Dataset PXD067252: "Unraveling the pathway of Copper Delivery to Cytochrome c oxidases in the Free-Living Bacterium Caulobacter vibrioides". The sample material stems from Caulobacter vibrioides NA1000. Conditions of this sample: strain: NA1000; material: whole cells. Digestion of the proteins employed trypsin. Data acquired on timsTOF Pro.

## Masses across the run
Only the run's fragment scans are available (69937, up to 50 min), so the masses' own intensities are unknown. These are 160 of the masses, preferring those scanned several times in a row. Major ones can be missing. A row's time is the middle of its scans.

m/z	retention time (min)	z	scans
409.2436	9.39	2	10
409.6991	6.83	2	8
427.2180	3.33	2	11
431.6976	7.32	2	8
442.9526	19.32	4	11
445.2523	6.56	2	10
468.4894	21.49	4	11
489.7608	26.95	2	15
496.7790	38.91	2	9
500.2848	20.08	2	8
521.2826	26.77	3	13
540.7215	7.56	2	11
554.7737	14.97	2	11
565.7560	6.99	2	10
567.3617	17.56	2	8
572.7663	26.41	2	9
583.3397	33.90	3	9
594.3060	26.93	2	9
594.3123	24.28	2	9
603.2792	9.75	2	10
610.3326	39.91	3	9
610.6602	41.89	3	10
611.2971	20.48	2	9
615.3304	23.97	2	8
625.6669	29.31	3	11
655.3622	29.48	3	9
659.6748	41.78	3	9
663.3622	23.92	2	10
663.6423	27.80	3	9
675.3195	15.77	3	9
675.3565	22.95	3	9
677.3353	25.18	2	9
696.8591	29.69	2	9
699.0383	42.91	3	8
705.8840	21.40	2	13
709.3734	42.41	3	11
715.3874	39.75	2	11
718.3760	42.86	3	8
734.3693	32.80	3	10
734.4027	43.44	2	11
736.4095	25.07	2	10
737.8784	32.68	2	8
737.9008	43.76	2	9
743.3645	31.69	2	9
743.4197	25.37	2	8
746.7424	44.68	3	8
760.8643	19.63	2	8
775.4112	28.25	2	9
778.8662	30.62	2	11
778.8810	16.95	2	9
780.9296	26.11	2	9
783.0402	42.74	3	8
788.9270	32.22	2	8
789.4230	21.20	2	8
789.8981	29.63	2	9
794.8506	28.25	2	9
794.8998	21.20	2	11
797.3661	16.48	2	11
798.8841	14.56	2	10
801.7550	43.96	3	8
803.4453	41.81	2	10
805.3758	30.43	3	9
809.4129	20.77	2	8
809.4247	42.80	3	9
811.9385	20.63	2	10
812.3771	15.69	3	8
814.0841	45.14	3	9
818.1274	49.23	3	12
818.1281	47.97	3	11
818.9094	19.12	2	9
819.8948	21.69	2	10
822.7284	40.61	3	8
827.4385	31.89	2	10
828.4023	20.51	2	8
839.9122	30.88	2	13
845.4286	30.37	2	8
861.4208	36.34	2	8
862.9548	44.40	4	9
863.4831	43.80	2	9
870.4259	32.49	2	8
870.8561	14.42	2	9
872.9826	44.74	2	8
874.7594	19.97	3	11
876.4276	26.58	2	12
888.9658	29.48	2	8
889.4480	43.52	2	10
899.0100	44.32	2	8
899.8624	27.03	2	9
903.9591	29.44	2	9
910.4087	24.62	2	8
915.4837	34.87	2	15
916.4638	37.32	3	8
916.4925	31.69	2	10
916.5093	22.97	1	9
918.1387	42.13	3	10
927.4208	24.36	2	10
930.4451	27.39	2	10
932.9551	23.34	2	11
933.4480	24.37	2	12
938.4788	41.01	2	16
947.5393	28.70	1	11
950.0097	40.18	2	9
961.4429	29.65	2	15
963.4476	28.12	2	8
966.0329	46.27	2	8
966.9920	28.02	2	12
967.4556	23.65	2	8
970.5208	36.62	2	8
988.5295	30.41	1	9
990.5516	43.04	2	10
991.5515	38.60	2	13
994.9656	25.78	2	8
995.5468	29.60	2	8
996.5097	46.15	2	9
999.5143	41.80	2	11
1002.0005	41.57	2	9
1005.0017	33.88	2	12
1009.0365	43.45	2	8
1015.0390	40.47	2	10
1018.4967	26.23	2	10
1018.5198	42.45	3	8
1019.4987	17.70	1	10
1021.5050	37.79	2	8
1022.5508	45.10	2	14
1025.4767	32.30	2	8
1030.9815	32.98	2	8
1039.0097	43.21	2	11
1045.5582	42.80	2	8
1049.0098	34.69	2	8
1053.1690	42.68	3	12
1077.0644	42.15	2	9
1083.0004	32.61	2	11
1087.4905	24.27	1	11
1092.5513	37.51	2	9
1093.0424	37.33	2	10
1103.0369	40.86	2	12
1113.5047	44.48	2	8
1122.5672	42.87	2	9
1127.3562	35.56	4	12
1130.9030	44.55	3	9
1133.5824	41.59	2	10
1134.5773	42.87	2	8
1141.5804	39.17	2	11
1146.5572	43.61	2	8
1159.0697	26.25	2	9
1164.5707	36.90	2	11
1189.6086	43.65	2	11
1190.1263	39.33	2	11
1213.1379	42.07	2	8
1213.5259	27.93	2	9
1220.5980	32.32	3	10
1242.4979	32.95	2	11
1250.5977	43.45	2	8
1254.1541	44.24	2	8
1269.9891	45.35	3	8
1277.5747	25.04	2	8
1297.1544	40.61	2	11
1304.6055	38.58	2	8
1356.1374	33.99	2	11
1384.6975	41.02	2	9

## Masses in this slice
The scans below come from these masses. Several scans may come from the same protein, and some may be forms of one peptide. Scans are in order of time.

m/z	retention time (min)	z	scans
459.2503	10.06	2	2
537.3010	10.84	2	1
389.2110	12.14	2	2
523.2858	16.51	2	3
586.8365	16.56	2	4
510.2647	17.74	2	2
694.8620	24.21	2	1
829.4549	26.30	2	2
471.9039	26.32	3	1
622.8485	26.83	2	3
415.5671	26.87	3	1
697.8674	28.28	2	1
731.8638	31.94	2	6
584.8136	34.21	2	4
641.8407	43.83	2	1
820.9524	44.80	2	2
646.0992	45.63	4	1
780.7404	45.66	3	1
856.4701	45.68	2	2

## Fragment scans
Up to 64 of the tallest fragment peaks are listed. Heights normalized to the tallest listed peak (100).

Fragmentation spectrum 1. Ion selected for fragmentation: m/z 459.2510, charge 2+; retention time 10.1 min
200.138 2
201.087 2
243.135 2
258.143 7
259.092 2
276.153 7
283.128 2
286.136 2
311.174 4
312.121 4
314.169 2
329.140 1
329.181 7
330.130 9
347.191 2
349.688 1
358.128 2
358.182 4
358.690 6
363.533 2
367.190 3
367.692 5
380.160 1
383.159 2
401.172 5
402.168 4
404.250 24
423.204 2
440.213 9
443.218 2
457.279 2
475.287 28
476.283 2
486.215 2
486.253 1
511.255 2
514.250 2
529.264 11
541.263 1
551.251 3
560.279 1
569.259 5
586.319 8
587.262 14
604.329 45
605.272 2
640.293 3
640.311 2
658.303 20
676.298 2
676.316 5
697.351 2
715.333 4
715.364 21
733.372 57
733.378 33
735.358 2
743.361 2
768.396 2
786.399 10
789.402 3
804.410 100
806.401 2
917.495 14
Identified fragments: y7 = 804.410; y6 = 733.372; y5 = 604.329; y4 = 475.287; y3 = 404.250; y6-H2O = 715.364; precursor = 917.495; y7-H2O = 786.399; int AEE = 330.130; y5-H2O = 586.319; y2-H2O = 258.143; y2 = 276.153; int EAK = 329.181; int EAK-H2O = 311.174; y6-H2O^2 = 358.182; int AEE-H2O = 312.121; y6^2 = 367.190; int AE = 201.087; int AK = 200.138; int EE = 259.092; y4-H2O = 457.279; b4 = 443.218; b5 = 514.250; b3 = 314.169; a5 = 486.253
Suggested sequence: LAEEAKEK [0.99]
Protein: ATP synthase subunit b (atpF, Q9AB66)

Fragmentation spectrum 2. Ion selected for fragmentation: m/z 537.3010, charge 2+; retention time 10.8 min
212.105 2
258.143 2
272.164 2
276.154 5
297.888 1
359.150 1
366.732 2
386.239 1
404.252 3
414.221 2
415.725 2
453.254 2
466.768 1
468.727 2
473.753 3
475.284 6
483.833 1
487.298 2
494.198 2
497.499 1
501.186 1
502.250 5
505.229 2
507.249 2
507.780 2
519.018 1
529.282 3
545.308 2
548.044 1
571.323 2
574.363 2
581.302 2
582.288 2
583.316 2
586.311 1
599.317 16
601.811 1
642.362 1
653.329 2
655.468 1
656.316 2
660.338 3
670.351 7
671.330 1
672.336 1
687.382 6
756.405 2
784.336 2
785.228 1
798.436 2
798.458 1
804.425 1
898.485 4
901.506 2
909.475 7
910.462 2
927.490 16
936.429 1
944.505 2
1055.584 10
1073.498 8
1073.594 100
Compared with scan 1, this peptide measures about 156.10 Da heavier. The peaks in common include that scan's y2, y3, y4 and y7. Moved by the same mass: that scan's b4 to 599.317 (b5 here), b5 to 670.351 (b6 here).
Identified fragments: precursor = 1073.594; b5 = 599.317; b8 = 927.490; b8-H2O = 909.475; b6 = 670.351; y4 = 475.284; y2 = 276.154; y3 = 404.252; b4-NH3 = 453.254; y2-H2O = 258.143; b8-NH3 = 910.462; b5-NH3 = 582.288; b6-NH3 = 653.329; a5 = 571.323; b7 = 798.436; b5-H2O = 581.302; y5-H2O = 586.311; y7 = 804.425; y3-H2O = 386.239
Suggested sequence: RLAEEAKEK [0.99]
Protein: ATP synthase subunit b (atpF, Q9AB66)

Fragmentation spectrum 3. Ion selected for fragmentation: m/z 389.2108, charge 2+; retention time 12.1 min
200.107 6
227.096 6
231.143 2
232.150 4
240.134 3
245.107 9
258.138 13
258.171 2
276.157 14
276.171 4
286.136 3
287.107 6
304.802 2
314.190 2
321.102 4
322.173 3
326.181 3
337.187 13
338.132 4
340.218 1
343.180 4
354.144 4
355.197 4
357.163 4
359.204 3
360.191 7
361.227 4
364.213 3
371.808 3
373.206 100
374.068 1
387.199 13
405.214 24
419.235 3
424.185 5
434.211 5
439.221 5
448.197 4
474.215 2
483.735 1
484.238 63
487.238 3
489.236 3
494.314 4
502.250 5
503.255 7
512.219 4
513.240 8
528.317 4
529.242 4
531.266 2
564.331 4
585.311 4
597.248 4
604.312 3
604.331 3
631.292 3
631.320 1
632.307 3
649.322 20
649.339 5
Identified fragments: -
Suggested sequence: no peptide assigned

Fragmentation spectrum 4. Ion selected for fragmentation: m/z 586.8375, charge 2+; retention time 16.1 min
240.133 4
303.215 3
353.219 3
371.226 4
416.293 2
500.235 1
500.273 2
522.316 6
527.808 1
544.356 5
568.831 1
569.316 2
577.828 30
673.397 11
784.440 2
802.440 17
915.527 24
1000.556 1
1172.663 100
Identified fragments: precursor = 1172.663; precursor-H2O^2 = 577.828; y7 = 915.527; y6 = 802.440; y5 = 673.397; y8^2 = 522.316; y4 = 544.356; b2-H2O = 240.133; b3 = 371.226; b3-H2O = 353.219; y2 = 303.215; y3 = 416.293; y6-H2O = 784.440; b4 = 500.273; int LEEQ = 500.235
Suggested sequence: EKLEEQIKR [0.99]
Protein: ATP synthase subunit b (atpF, Q9AB66)

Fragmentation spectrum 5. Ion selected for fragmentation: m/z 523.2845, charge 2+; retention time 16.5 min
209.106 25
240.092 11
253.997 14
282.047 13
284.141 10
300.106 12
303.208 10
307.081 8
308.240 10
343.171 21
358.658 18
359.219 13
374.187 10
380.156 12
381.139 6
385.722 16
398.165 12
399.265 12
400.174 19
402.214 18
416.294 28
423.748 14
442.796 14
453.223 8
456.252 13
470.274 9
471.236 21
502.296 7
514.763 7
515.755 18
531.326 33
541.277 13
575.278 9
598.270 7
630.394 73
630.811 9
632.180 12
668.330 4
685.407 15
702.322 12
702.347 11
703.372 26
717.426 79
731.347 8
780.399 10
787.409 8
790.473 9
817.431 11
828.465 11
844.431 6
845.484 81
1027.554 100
Identified fragments: y8 = 845.484; y6 = 717.426; y5 = 630.394; y4 = 531.326; y3 = 416.294; y6^2 = 359.219; b5-H2O = 398.165; y8-NH3 = 828.465
Suggested sequence: EAGASVDIKR [0.99]
Protein: NAD(P)H dehydrogenase (quinone) (CCNA_00833, B8H1H5)

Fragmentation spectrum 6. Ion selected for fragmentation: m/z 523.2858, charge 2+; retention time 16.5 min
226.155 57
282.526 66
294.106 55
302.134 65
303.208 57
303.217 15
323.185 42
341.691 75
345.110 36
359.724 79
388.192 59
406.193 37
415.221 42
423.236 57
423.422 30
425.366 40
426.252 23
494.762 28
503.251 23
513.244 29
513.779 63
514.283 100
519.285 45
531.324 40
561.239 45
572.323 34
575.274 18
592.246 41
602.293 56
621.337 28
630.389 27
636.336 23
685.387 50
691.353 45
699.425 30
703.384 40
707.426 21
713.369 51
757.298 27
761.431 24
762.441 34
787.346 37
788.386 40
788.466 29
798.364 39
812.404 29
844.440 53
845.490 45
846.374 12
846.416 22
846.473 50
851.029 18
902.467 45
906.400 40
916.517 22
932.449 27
The same precursor as scan 5 and at about the same time. Recurring here: scan 5's y4, y5 and y8.
Identified fragments: precursor-H2O^2 = 514.283; y8 = 845.490; y4 = 531.324; y6-H2O = 699.425; y7 = 788.466; y5 = 630.389; y9 = 916.517; y2 = 303.217
Suggested sequence: EAGASVDIKR [0.90]
Protein: NAD(P)H dehydrogenase (quinone) (CCNA_00833, B8H1H5)

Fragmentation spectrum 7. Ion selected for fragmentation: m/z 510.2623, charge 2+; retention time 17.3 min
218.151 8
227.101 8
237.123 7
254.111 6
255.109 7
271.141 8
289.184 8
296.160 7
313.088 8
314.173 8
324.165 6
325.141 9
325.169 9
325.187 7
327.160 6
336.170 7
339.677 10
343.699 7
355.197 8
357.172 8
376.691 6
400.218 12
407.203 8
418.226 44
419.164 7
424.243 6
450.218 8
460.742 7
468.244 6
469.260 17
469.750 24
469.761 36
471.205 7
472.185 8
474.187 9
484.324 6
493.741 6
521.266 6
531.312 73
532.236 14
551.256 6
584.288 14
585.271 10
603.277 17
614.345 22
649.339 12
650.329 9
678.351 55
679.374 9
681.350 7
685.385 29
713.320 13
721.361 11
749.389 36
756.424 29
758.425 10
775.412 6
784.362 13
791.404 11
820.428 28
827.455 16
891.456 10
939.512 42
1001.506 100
Identified fragments: y5 = 531.312; y6 = 678.351; y4 = 418.226; y7 = 749.389; y8-CH4SO = 756.424; y7-CH4SO = 685.385; y8 = 820.428; b6-H2O = 584.288; b7-H2O = 713.320; b8-H2O = 784.362; y4-H2O = 400.218; y6^2 = 339.677; y9 = 891.456; b6-NH3 = 585.271; y3 = 289.184; b3 = 271.141; int LEA = 314.173; b5-NH3 = 472.185; y2 = 218.151; b5-H2O = 471.205; int LEA-H2O = 296.160; b4-H2O = 324.165; b3-NH3 = 254.111
Suggested sequence: QAAAM[Oxidation]LEAAK [0.98]
Protein: ATP synthase subunit b (atpF, Q9AB66)

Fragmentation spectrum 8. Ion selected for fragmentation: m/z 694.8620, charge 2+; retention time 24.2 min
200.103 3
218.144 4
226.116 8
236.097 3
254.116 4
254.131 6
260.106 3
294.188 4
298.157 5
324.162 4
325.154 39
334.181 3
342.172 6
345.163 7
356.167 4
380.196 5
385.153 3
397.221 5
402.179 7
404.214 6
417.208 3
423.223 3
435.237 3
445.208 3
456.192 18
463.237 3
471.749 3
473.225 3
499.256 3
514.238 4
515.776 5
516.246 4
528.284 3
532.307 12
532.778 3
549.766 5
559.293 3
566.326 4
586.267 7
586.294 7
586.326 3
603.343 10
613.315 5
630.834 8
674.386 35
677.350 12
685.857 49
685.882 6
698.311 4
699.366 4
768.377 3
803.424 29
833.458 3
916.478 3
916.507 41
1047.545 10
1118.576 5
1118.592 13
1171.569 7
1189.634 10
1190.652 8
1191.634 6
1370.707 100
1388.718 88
Relative to scan 7, the neutral mass is about 369.20 Da heavier. Shifted by that mass: scan 7's y6 to 1047.545 (y10 here), y7 to 1118.592 (y11 here), y8 to 1189.634 (y12 here).
Identified fragments: precursor = 1388.718; precursor-H2O^2 = 685.857; y9 = 916.507; b4-NH3 = 325.154; y7 = 674.386; y8 = 803.424; b5-NH3 = 456.192; y11 = 1118.592; y5 = 532.307; y6 = 603.343; y10 = 1047.545; y12 = 1189.634; y13^2 = 630.834; b12 = 1171.569; b6 = 586.294; y4 = 404.214; b4 = 342.172; b3-NH3 = 254.116; b7-NH3 = 698.311; b4-H2O = 324.162; y6-NH3 = 586.326; b2 = 200.103; b5 = 473.225; b8-H2O = 768.377; int AMLE = 445.208
Suggested sequence: QAAAMLEAAKADAK [0.99]
Protein: ATP synthase subunit b (atpF, Q9AB66)

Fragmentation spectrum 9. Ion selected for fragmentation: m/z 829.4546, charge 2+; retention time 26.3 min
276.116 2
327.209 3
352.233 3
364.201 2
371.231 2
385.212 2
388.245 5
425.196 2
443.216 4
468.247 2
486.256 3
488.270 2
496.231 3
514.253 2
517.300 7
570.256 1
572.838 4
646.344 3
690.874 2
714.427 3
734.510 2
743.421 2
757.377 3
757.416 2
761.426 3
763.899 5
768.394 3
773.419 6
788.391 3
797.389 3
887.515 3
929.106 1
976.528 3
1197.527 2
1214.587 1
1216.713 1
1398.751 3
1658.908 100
Identified fragments: y4 = 517.300; b4 = 443.216; y9^2 = 572.838; a5 = 486.256; y5 = 646.344; y7 = 887.515; b5 = 514.253; y3-NH3 = 371.231
Suggested sequence: LAEEAKEKLEEQIK [0.90]
Protein: ATP synthase subunit b (atpF, Q9AB66)

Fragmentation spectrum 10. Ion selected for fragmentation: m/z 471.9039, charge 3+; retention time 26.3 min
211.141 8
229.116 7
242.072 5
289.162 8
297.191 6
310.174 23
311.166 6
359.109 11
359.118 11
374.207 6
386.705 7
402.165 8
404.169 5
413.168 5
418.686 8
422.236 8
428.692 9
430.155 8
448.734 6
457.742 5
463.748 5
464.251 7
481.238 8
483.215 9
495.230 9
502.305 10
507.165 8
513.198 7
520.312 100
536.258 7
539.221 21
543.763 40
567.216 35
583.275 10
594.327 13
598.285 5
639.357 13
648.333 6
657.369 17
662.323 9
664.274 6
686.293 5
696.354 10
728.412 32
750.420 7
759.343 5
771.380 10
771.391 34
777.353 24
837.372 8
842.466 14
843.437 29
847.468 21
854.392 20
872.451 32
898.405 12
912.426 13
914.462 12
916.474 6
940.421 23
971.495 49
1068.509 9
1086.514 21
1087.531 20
Identified fragments: y4 = 520.312; y9 = 971.495; y10^2 = 543.763; y6 = 728.412; y7 = 843.437; y2 = 310.174; y10 = 1086.514; y5 = 657.369; y8 = 914.462; int N[Deamidated]GAD = 359.118; y4-H2O = 502.305; b5-NH3 = 483.215; y10-H2O = 1068.509; b2 = 229.116; int PLY = 374.207; y8-H2O^2 = 448.734; b7 = 686.293; y8^2 = 457.742
Suggested sequence: IDVN[Deamidated]GADAHPLYK [0.99]
Protein: Glutathione peroxidase (CCNA_01804, A0A0H3C8V1)

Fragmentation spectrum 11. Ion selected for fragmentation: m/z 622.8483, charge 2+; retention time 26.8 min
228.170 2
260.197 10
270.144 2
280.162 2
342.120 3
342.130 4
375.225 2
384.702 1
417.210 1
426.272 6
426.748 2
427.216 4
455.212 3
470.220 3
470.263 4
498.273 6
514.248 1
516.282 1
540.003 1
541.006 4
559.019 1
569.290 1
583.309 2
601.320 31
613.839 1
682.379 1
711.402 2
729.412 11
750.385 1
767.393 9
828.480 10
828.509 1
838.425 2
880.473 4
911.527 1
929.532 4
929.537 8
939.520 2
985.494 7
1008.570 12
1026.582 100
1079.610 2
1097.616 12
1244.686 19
Identified fragments: y9 = 1026.582; y5 = 601.320; precursor = 1244.686; y9-H2O = 1008.570; y10 = 1097.616; y6 = 729.412; y2 = 260.197; y7 = 828.480; b9 = 985.494; int PTVK = 426.272; b5-H2O = 498.273; int PED = 342.130; y8 = 929.532; int PEDL = 455.212; int KPED = 470.220; y6-H2O = 711.402; y3 = 375.225; int APT = 270.144; int VK = 228.170; y10-H2O = 1079.610; y5-H2O = 583.309; b5 = 516.282; b4 = 417.210; precursor-H2O^2 = 613.839; y8-H2O = 911.527
Suggested sequence: FAPTVKPEDLK [0.99]
Protein: Glutathione peroxidase (CCNA_01804, A0A0H3C8V1)

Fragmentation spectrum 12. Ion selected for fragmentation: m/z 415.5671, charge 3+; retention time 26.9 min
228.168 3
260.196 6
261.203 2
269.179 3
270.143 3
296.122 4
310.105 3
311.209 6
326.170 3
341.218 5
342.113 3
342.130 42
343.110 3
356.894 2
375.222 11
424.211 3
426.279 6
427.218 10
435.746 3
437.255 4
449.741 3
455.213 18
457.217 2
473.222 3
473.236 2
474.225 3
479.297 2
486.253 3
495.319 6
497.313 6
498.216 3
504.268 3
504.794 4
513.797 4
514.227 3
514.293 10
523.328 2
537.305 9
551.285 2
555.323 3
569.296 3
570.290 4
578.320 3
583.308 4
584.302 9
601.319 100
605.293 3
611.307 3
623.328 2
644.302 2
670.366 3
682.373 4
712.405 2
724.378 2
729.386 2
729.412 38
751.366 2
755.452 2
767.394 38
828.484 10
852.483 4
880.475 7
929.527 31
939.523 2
Same neutral mass as scan 11, at another charge and at about the same time. Shared peaks include scan 11's y2, y3, y5, y6, y7 and y8.
Identified fragments: y5 = 601.319; int PED = 342.130; y6 = 729.412; y8 = 929.527; int PEDL = 455.213; y3 = 375.222; y7 = 828.484; b8-NH3^2 = 427.218; y5-NH3 = 584.302; y2 = 260.196; y9-H2O^2 = 504.794; y9^2 = 513.797; y5-H2O = 583.308; int APT = 270.143; y4 = 504.268; y4-H2O = 486.253; b8^2 = 435.746; int PTVKP = 523.328
Suggested sequence: FAPTVKPEDLK [0.99]
Protein: Glutathione peroxidase (CCNA_01804, A0A0H3C8V1)

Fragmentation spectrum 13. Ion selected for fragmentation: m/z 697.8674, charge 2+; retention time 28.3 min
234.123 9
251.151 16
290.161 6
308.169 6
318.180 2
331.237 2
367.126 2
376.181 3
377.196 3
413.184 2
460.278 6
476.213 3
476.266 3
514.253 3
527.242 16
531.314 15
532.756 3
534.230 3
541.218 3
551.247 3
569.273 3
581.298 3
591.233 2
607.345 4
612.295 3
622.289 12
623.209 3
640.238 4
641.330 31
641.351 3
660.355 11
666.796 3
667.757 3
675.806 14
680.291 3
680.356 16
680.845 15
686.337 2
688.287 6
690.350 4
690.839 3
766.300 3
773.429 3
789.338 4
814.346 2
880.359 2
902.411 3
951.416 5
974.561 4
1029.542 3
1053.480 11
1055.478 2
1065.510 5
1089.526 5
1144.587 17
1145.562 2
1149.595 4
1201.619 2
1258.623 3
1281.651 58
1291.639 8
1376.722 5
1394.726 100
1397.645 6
Identified fragments: precursor = 1394.726; y13 = 1281.651; y13^2 = 641.330; y12 = 1144.587; b2 = 251.151; b7 = 680.291; y11 = 1029.542; b6 = 551.247
Suggested sequence: LHDGAGEVTAISKP [0.90]
Protein: Copper-binding protein (B7Z12_00085, A0A258DGR3)
Probable second peptide in the scan: HGLSVLTPDADDR (2+, m/z 698.35): y4 = 476.213; y6 = 688.287; y7 = 789.338; y12 = 1258.623

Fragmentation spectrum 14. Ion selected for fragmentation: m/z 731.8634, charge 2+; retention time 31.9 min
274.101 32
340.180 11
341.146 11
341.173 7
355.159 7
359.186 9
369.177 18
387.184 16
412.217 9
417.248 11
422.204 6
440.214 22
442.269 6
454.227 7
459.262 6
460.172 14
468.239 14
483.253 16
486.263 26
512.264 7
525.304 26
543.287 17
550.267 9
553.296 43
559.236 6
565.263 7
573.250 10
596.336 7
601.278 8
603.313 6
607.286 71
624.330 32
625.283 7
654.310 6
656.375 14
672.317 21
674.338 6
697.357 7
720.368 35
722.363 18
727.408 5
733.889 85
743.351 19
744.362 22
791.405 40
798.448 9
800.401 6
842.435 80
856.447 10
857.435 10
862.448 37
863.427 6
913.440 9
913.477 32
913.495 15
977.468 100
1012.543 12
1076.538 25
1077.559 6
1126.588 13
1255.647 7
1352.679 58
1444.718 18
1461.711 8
Identified fragments: y10 = 977.468; y6 = 607.286; y8 = 791.405; y9 = 862.448; y7 = 720.368; b3 = 274.101; b10 = 913.477; b5 = 486.263; y11 = 1076.538; b7 = 672.317; b8 = 743.351; b4-H2O = 369.177; y6-CH4SO = 543.287; b4 = 387.184; y7-CH4SO = 656.375; b5-H2O = 468.239; y11-CH4SO = 1012.543; b9 = 856.447; y9-CH4SO = 798.448; y5 = 550.267; b6 = 601.278; b7-H2O = 654.310; y4 = 422.204; y8-CH4SO = 727.408
Suggested sequence: GDTLVDAAIGQM[Oxidation]GAK [0.99]
Protein: ATP synthase subunit b (atpF, Q9AB66)

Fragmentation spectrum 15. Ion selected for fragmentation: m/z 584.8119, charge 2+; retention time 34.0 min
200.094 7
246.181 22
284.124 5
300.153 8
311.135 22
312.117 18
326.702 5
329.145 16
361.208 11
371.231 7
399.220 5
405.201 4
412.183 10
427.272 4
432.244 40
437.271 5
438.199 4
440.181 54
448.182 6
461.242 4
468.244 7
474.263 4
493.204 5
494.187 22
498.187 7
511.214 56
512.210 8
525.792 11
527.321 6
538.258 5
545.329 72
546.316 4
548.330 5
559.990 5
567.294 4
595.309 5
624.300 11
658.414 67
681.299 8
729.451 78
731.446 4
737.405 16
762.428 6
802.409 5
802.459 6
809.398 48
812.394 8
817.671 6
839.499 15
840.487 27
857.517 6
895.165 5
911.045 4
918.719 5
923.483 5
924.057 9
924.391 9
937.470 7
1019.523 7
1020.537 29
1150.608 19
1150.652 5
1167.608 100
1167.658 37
Identified fragments: y7 = 729.451; y5 = 545.329; y6 = 658.414; b5 = 511.214; b4 = 440.181; y4 = 432.244; y8-NH3 = 840.487; int EAQ-H2O = 311.135; y2 = 246.181; b5-NH3 = 494.187; b3 = 312.117; int EAQ = 329.145; y8-H2O = 839.499; b6 = 624.300; y3 = 361.208; a4 = 412.183; int LAD = 300.153; y5-H2O = 527.321; y8 = 857.517; a3 = 284.124; b5-H2O = 493.204
Suggested sequence: [Glu->pyro-Glu]-EEAQALLADVK [0.75]
Protein: ATP synthase subunit b (atpF, Q9AB66), if the peptide is right

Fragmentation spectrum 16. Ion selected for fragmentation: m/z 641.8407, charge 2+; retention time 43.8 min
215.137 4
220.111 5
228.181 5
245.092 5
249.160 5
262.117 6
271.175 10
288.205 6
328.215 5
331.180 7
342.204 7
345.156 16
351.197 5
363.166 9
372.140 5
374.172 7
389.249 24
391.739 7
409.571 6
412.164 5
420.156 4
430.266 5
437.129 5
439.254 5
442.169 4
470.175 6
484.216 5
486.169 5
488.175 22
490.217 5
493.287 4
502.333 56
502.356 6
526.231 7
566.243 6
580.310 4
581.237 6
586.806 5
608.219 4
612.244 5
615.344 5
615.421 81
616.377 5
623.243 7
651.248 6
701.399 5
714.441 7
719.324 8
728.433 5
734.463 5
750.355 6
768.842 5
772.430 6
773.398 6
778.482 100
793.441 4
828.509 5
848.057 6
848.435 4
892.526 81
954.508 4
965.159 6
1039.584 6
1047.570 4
Identified fragments: y6 = 778.482; y7 = 892.526; y5 = 615.421; y4 = 502.333; y3 = 389.249; b5-NH3 = 488.175; y2-NH3 = 271.175; b6-NH3 = 651.248; y2 = 288.205; y8 = 1039.584; int FN = 262.117; int LT = 215.137
Suggested sequence: GDAFNYLLTLR [0.99]
Protein: TVP38/TMEM64 family membrane protein (CCNA_00563, A0A0H3C414)

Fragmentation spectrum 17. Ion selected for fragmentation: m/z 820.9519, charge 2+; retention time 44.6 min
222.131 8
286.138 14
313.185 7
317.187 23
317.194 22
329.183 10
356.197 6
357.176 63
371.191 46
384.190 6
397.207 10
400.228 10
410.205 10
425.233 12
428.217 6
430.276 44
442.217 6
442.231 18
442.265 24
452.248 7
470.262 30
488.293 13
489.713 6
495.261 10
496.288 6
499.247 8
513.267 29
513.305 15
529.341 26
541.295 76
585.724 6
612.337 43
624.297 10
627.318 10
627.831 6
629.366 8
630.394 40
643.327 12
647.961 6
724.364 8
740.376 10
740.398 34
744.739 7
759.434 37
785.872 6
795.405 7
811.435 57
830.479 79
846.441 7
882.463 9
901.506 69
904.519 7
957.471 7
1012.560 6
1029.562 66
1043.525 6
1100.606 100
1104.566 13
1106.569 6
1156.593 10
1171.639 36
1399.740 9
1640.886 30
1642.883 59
Identified fragments: y11 = 1100.606; y8 = 830.479; b6 = 541.295; y9 = 901.506; y10 = 1029.562; b4 = 357.176; b9 = 811.435; int DLAA = 371.191; y4 = 430.276; b7 = 612.337; y6 = 630.394; y7 = 759.434; y12 = 1171.639; b8 = 740.398; b5 = 470.262; precursor = 1640.886; y5 = 529.341; a5 = 442.265; y3 = 317.194; a6 = 513.305; int AVD = 286.138; a4 = 329.183; b10 = 882.463; y14 = 1399.740; b5-H2O = 452.248; y10-NH3 = 1012.560
Suggested sequence: AAVDLAAQAAETVLAAR [0.99]
Protein: ATP synthase subunit b (atpF, Q9AB66)

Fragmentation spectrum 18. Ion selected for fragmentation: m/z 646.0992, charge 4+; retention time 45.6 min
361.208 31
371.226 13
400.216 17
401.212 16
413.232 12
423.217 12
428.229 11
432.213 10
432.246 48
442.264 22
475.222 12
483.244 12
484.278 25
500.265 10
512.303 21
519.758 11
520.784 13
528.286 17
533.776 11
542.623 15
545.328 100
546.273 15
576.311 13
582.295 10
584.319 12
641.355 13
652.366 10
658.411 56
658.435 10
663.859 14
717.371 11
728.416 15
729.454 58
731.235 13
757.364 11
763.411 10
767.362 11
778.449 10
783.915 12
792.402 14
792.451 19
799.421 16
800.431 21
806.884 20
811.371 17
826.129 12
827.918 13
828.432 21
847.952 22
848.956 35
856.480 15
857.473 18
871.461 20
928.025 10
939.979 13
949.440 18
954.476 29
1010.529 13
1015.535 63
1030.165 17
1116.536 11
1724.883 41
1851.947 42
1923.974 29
Identified fragments: y5 = 545.328; y7 = 729.454; y6 = 658.411; y4 = 432.246; b15 = 1724.883; y3 = 361.208; b17 = 1923.974; b4 = 442.264; y15-NH3^2 = 847.952; y14^2 = 792.451; b7^2 = 400.216; b7 = 799.421; y15^2 = 856.480; y13^2 = 728.416; y10-NH3^2 = 520.784; b18-NH3^2 = 1010.529; y14-NH3^2 = 783.915; b6-H2O = 652.366
Suggested sequence: IKAELDEAQQLREEAQALLADVK [0.99]
Protein: ATP synthase subunit b (atpF, Q9AB66)

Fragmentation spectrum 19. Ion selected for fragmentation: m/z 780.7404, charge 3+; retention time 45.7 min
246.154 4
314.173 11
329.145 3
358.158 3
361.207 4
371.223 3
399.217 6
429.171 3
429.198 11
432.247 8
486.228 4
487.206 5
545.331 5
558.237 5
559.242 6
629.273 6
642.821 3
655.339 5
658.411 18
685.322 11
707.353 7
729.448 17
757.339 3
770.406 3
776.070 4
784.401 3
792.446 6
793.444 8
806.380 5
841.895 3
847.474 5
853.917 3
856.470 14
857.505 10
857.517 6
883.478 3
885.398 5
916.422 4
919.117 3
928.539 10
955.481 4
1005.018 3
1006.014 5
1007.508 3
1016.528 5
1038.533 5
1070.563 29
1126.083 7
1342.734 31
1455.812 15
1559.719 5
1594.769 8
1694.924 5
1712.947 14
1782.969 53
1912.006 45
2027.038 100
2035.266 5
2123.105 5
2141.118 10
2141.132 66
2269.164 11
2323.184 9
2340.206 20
Against scan 18, the neutral mass is about 241.17 Da lighter. Shared peaks include that scan's y3, y4, y5, y6, y7, y14^2 and y15^2.
Identified fragments: y18 = 2027.038; y16 = 1782.969; y17 = 1912.006; y12 = 1342.734; y19^2 = 1070.563; precursor = 2340.206; y6 = 658.411; y7 = 729.448; y13 = 1455.812; y15^2 = 856.470; b3 = 314.173; b4 = 429.198; y20 = 2269.164; y8 = 857.505; y9 = 928.539; y4 = 432.247; y20-H2O^2 = 1126.083; y14^2 = 792.446; b6 = 629.273; y15-NH3 = 1694.924; b8 = 885.398; b14^2 = 806.380; y15-H2O^2 = 847.474; y19-NH3 = 2123.105; y5 = 545.331; int ELDE = 487.206; b5 = 558.237; y3 = 361.207; int REEA = 486.228; int ELD = 358.158; y16-NH3^2 = 883.478; y18-H2O^2 = 1005.018; b7 = 757.339; b15^2 = 841.895; int EAQ = 329.145
Suggested sequence: AELDEAQQLREEAQALLADVK [0.99]
Protein: ATP synthase subunit b (atpF, Q9AB66)

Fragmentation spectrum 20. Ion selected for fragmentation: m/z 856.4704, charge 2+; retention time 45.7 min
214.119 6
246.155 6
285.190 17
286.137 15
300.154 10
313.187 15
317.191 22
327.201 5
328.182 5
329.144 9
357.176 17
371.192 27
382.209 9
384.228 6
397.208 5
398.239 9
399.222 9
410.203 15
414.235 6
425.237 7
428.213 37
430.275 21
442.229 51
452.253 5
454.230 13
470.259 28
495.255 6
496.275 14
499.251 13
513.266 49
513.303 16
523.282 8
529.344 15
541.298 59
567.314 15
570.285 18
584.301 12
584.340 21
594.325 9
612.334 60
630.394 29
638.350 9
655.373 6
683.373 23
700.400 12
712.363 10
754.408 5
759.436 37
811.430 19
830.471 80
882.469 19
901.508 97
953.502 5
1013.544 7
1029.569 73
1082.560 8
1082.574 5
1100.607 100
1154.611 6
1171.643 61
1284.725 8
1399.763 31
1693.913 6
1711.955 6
Against scan 17, this peptide measures about 71.04 Da heavier. Recurring here: scan 17's y6, y7, y8, y9, y10, y11, y12 and y14. Moved by the same mass: that scan's b4 to 428.213 (b5 here), b5 to 541.298 (b6 here), b6 to 612.334 (b7 here), b7 to 683.373 (b8 here), b8 to 811.430 (b9 here).
Identified fragments: y11 = 1100.607; y9 = 901.508; y8 = 830.471; y10 = 1029.569; y12 = 1171.643; b7 = 612.334; b6 = 541.298; y7 = 759.436; b5 = 428.213; y14 = 1399.763; y6 = 630.394; int DLAA = 371.192; b8 = 683.373; y3 = 317.191; y4 = 430.275; a7 = 584.340; b9 = 811.430; b10 = 882.469; int AAVD = 357.176; a4 = 285.190; a6 = 513.303; y5 = 529.344; b5-H2O = 410.203; int AVD = 286.137; b4 = 313.187; int DLA = 300.154; int AVDL = 399.222; b7-H2O = 594.325; y13 = 1284.725; b6-H2O = 523.282; a8 = 655.373; b3 = 214.119; y2 = 246.155; y12-NH3 = 1154.611; b11 = 953.502
Suggested sequence: AAAVDLAAQAAETVLAAR [0.99]
Protein: ATP synthase subunit b (atpF, Q9AB66)

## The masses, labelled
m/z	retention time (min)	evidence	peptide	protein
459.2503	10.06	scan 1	LAEEAKEK	atpF
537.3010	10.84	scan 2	RLAEEAKEK	atpF
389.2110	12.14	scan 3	no label	-
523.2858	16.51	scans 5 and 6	EAGASVDIKR	CCNA_00833
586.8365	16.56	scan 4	EKLEEQIKR	atpF
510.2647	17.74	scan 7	QAAAM[Oxidation]LEAAK	atpF
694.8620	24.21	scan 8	QAAAMLEAAKADAK	atpF
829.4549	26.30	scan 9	LAEEAKEKLEEQIK	atpF
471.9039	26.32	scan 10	IDVN[Deamidated]GADAHPLYK	Glutathione peroxidase (A0A0H3C8V1)
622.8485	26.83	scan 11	FAPTVKPEDLK	Glutathione peroxidase (A0A0H3C8V1)
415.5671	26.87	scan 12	FAPTVKPEDLK	Glutathione peroxidase (A0A0H3C8V1)
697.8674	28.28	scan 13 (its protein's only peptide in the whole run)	LHDGAGEVTAISKP	Copper-binding protein (A0A258DGR3) (rests on one peptide)
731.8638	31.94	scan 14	GDTLVDAAIGQM[Oxidation]GAK	atpF
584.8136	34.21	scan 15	[Glu->pyro-Glu]-EEAQALLADVK (uncertain)	atpF, if the peptide is right
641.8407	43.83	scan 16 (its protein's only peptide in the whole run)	GDAFNYLLTLR	TVP38/TMEM64 family membrane protein (A0A0H3C414) (rests on one peptide)
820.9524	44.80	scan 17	AAVDLAAQAAETVLAAR	atpF
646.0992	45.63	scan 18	IKAELDEAQQLREEAQALLADVK	atpF
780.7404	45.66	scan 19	AELDEAQQLREEAQALLADVK	atpF
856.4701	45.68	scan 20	AAAVDLAAQAAETVLAAR	atpF

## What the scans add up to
- Scans 1, 2, 4, 7, 8, 9, 14, 17, 18, 19 and 20: 11 peptides of ATP synthase subunit b (atpF, Q9AB66). These scans cover residues 48-70, 79-108, 130-147 and 153-167 of its 169 residues. Scan 15 may belong here too.
- Scans 10, 11 and 12: 2 peptides of Glutathione peroxidase (CCNA_01804, A0A0H3C8V1). These scans cover residues 97-109 and 143-153 of its 160 residues.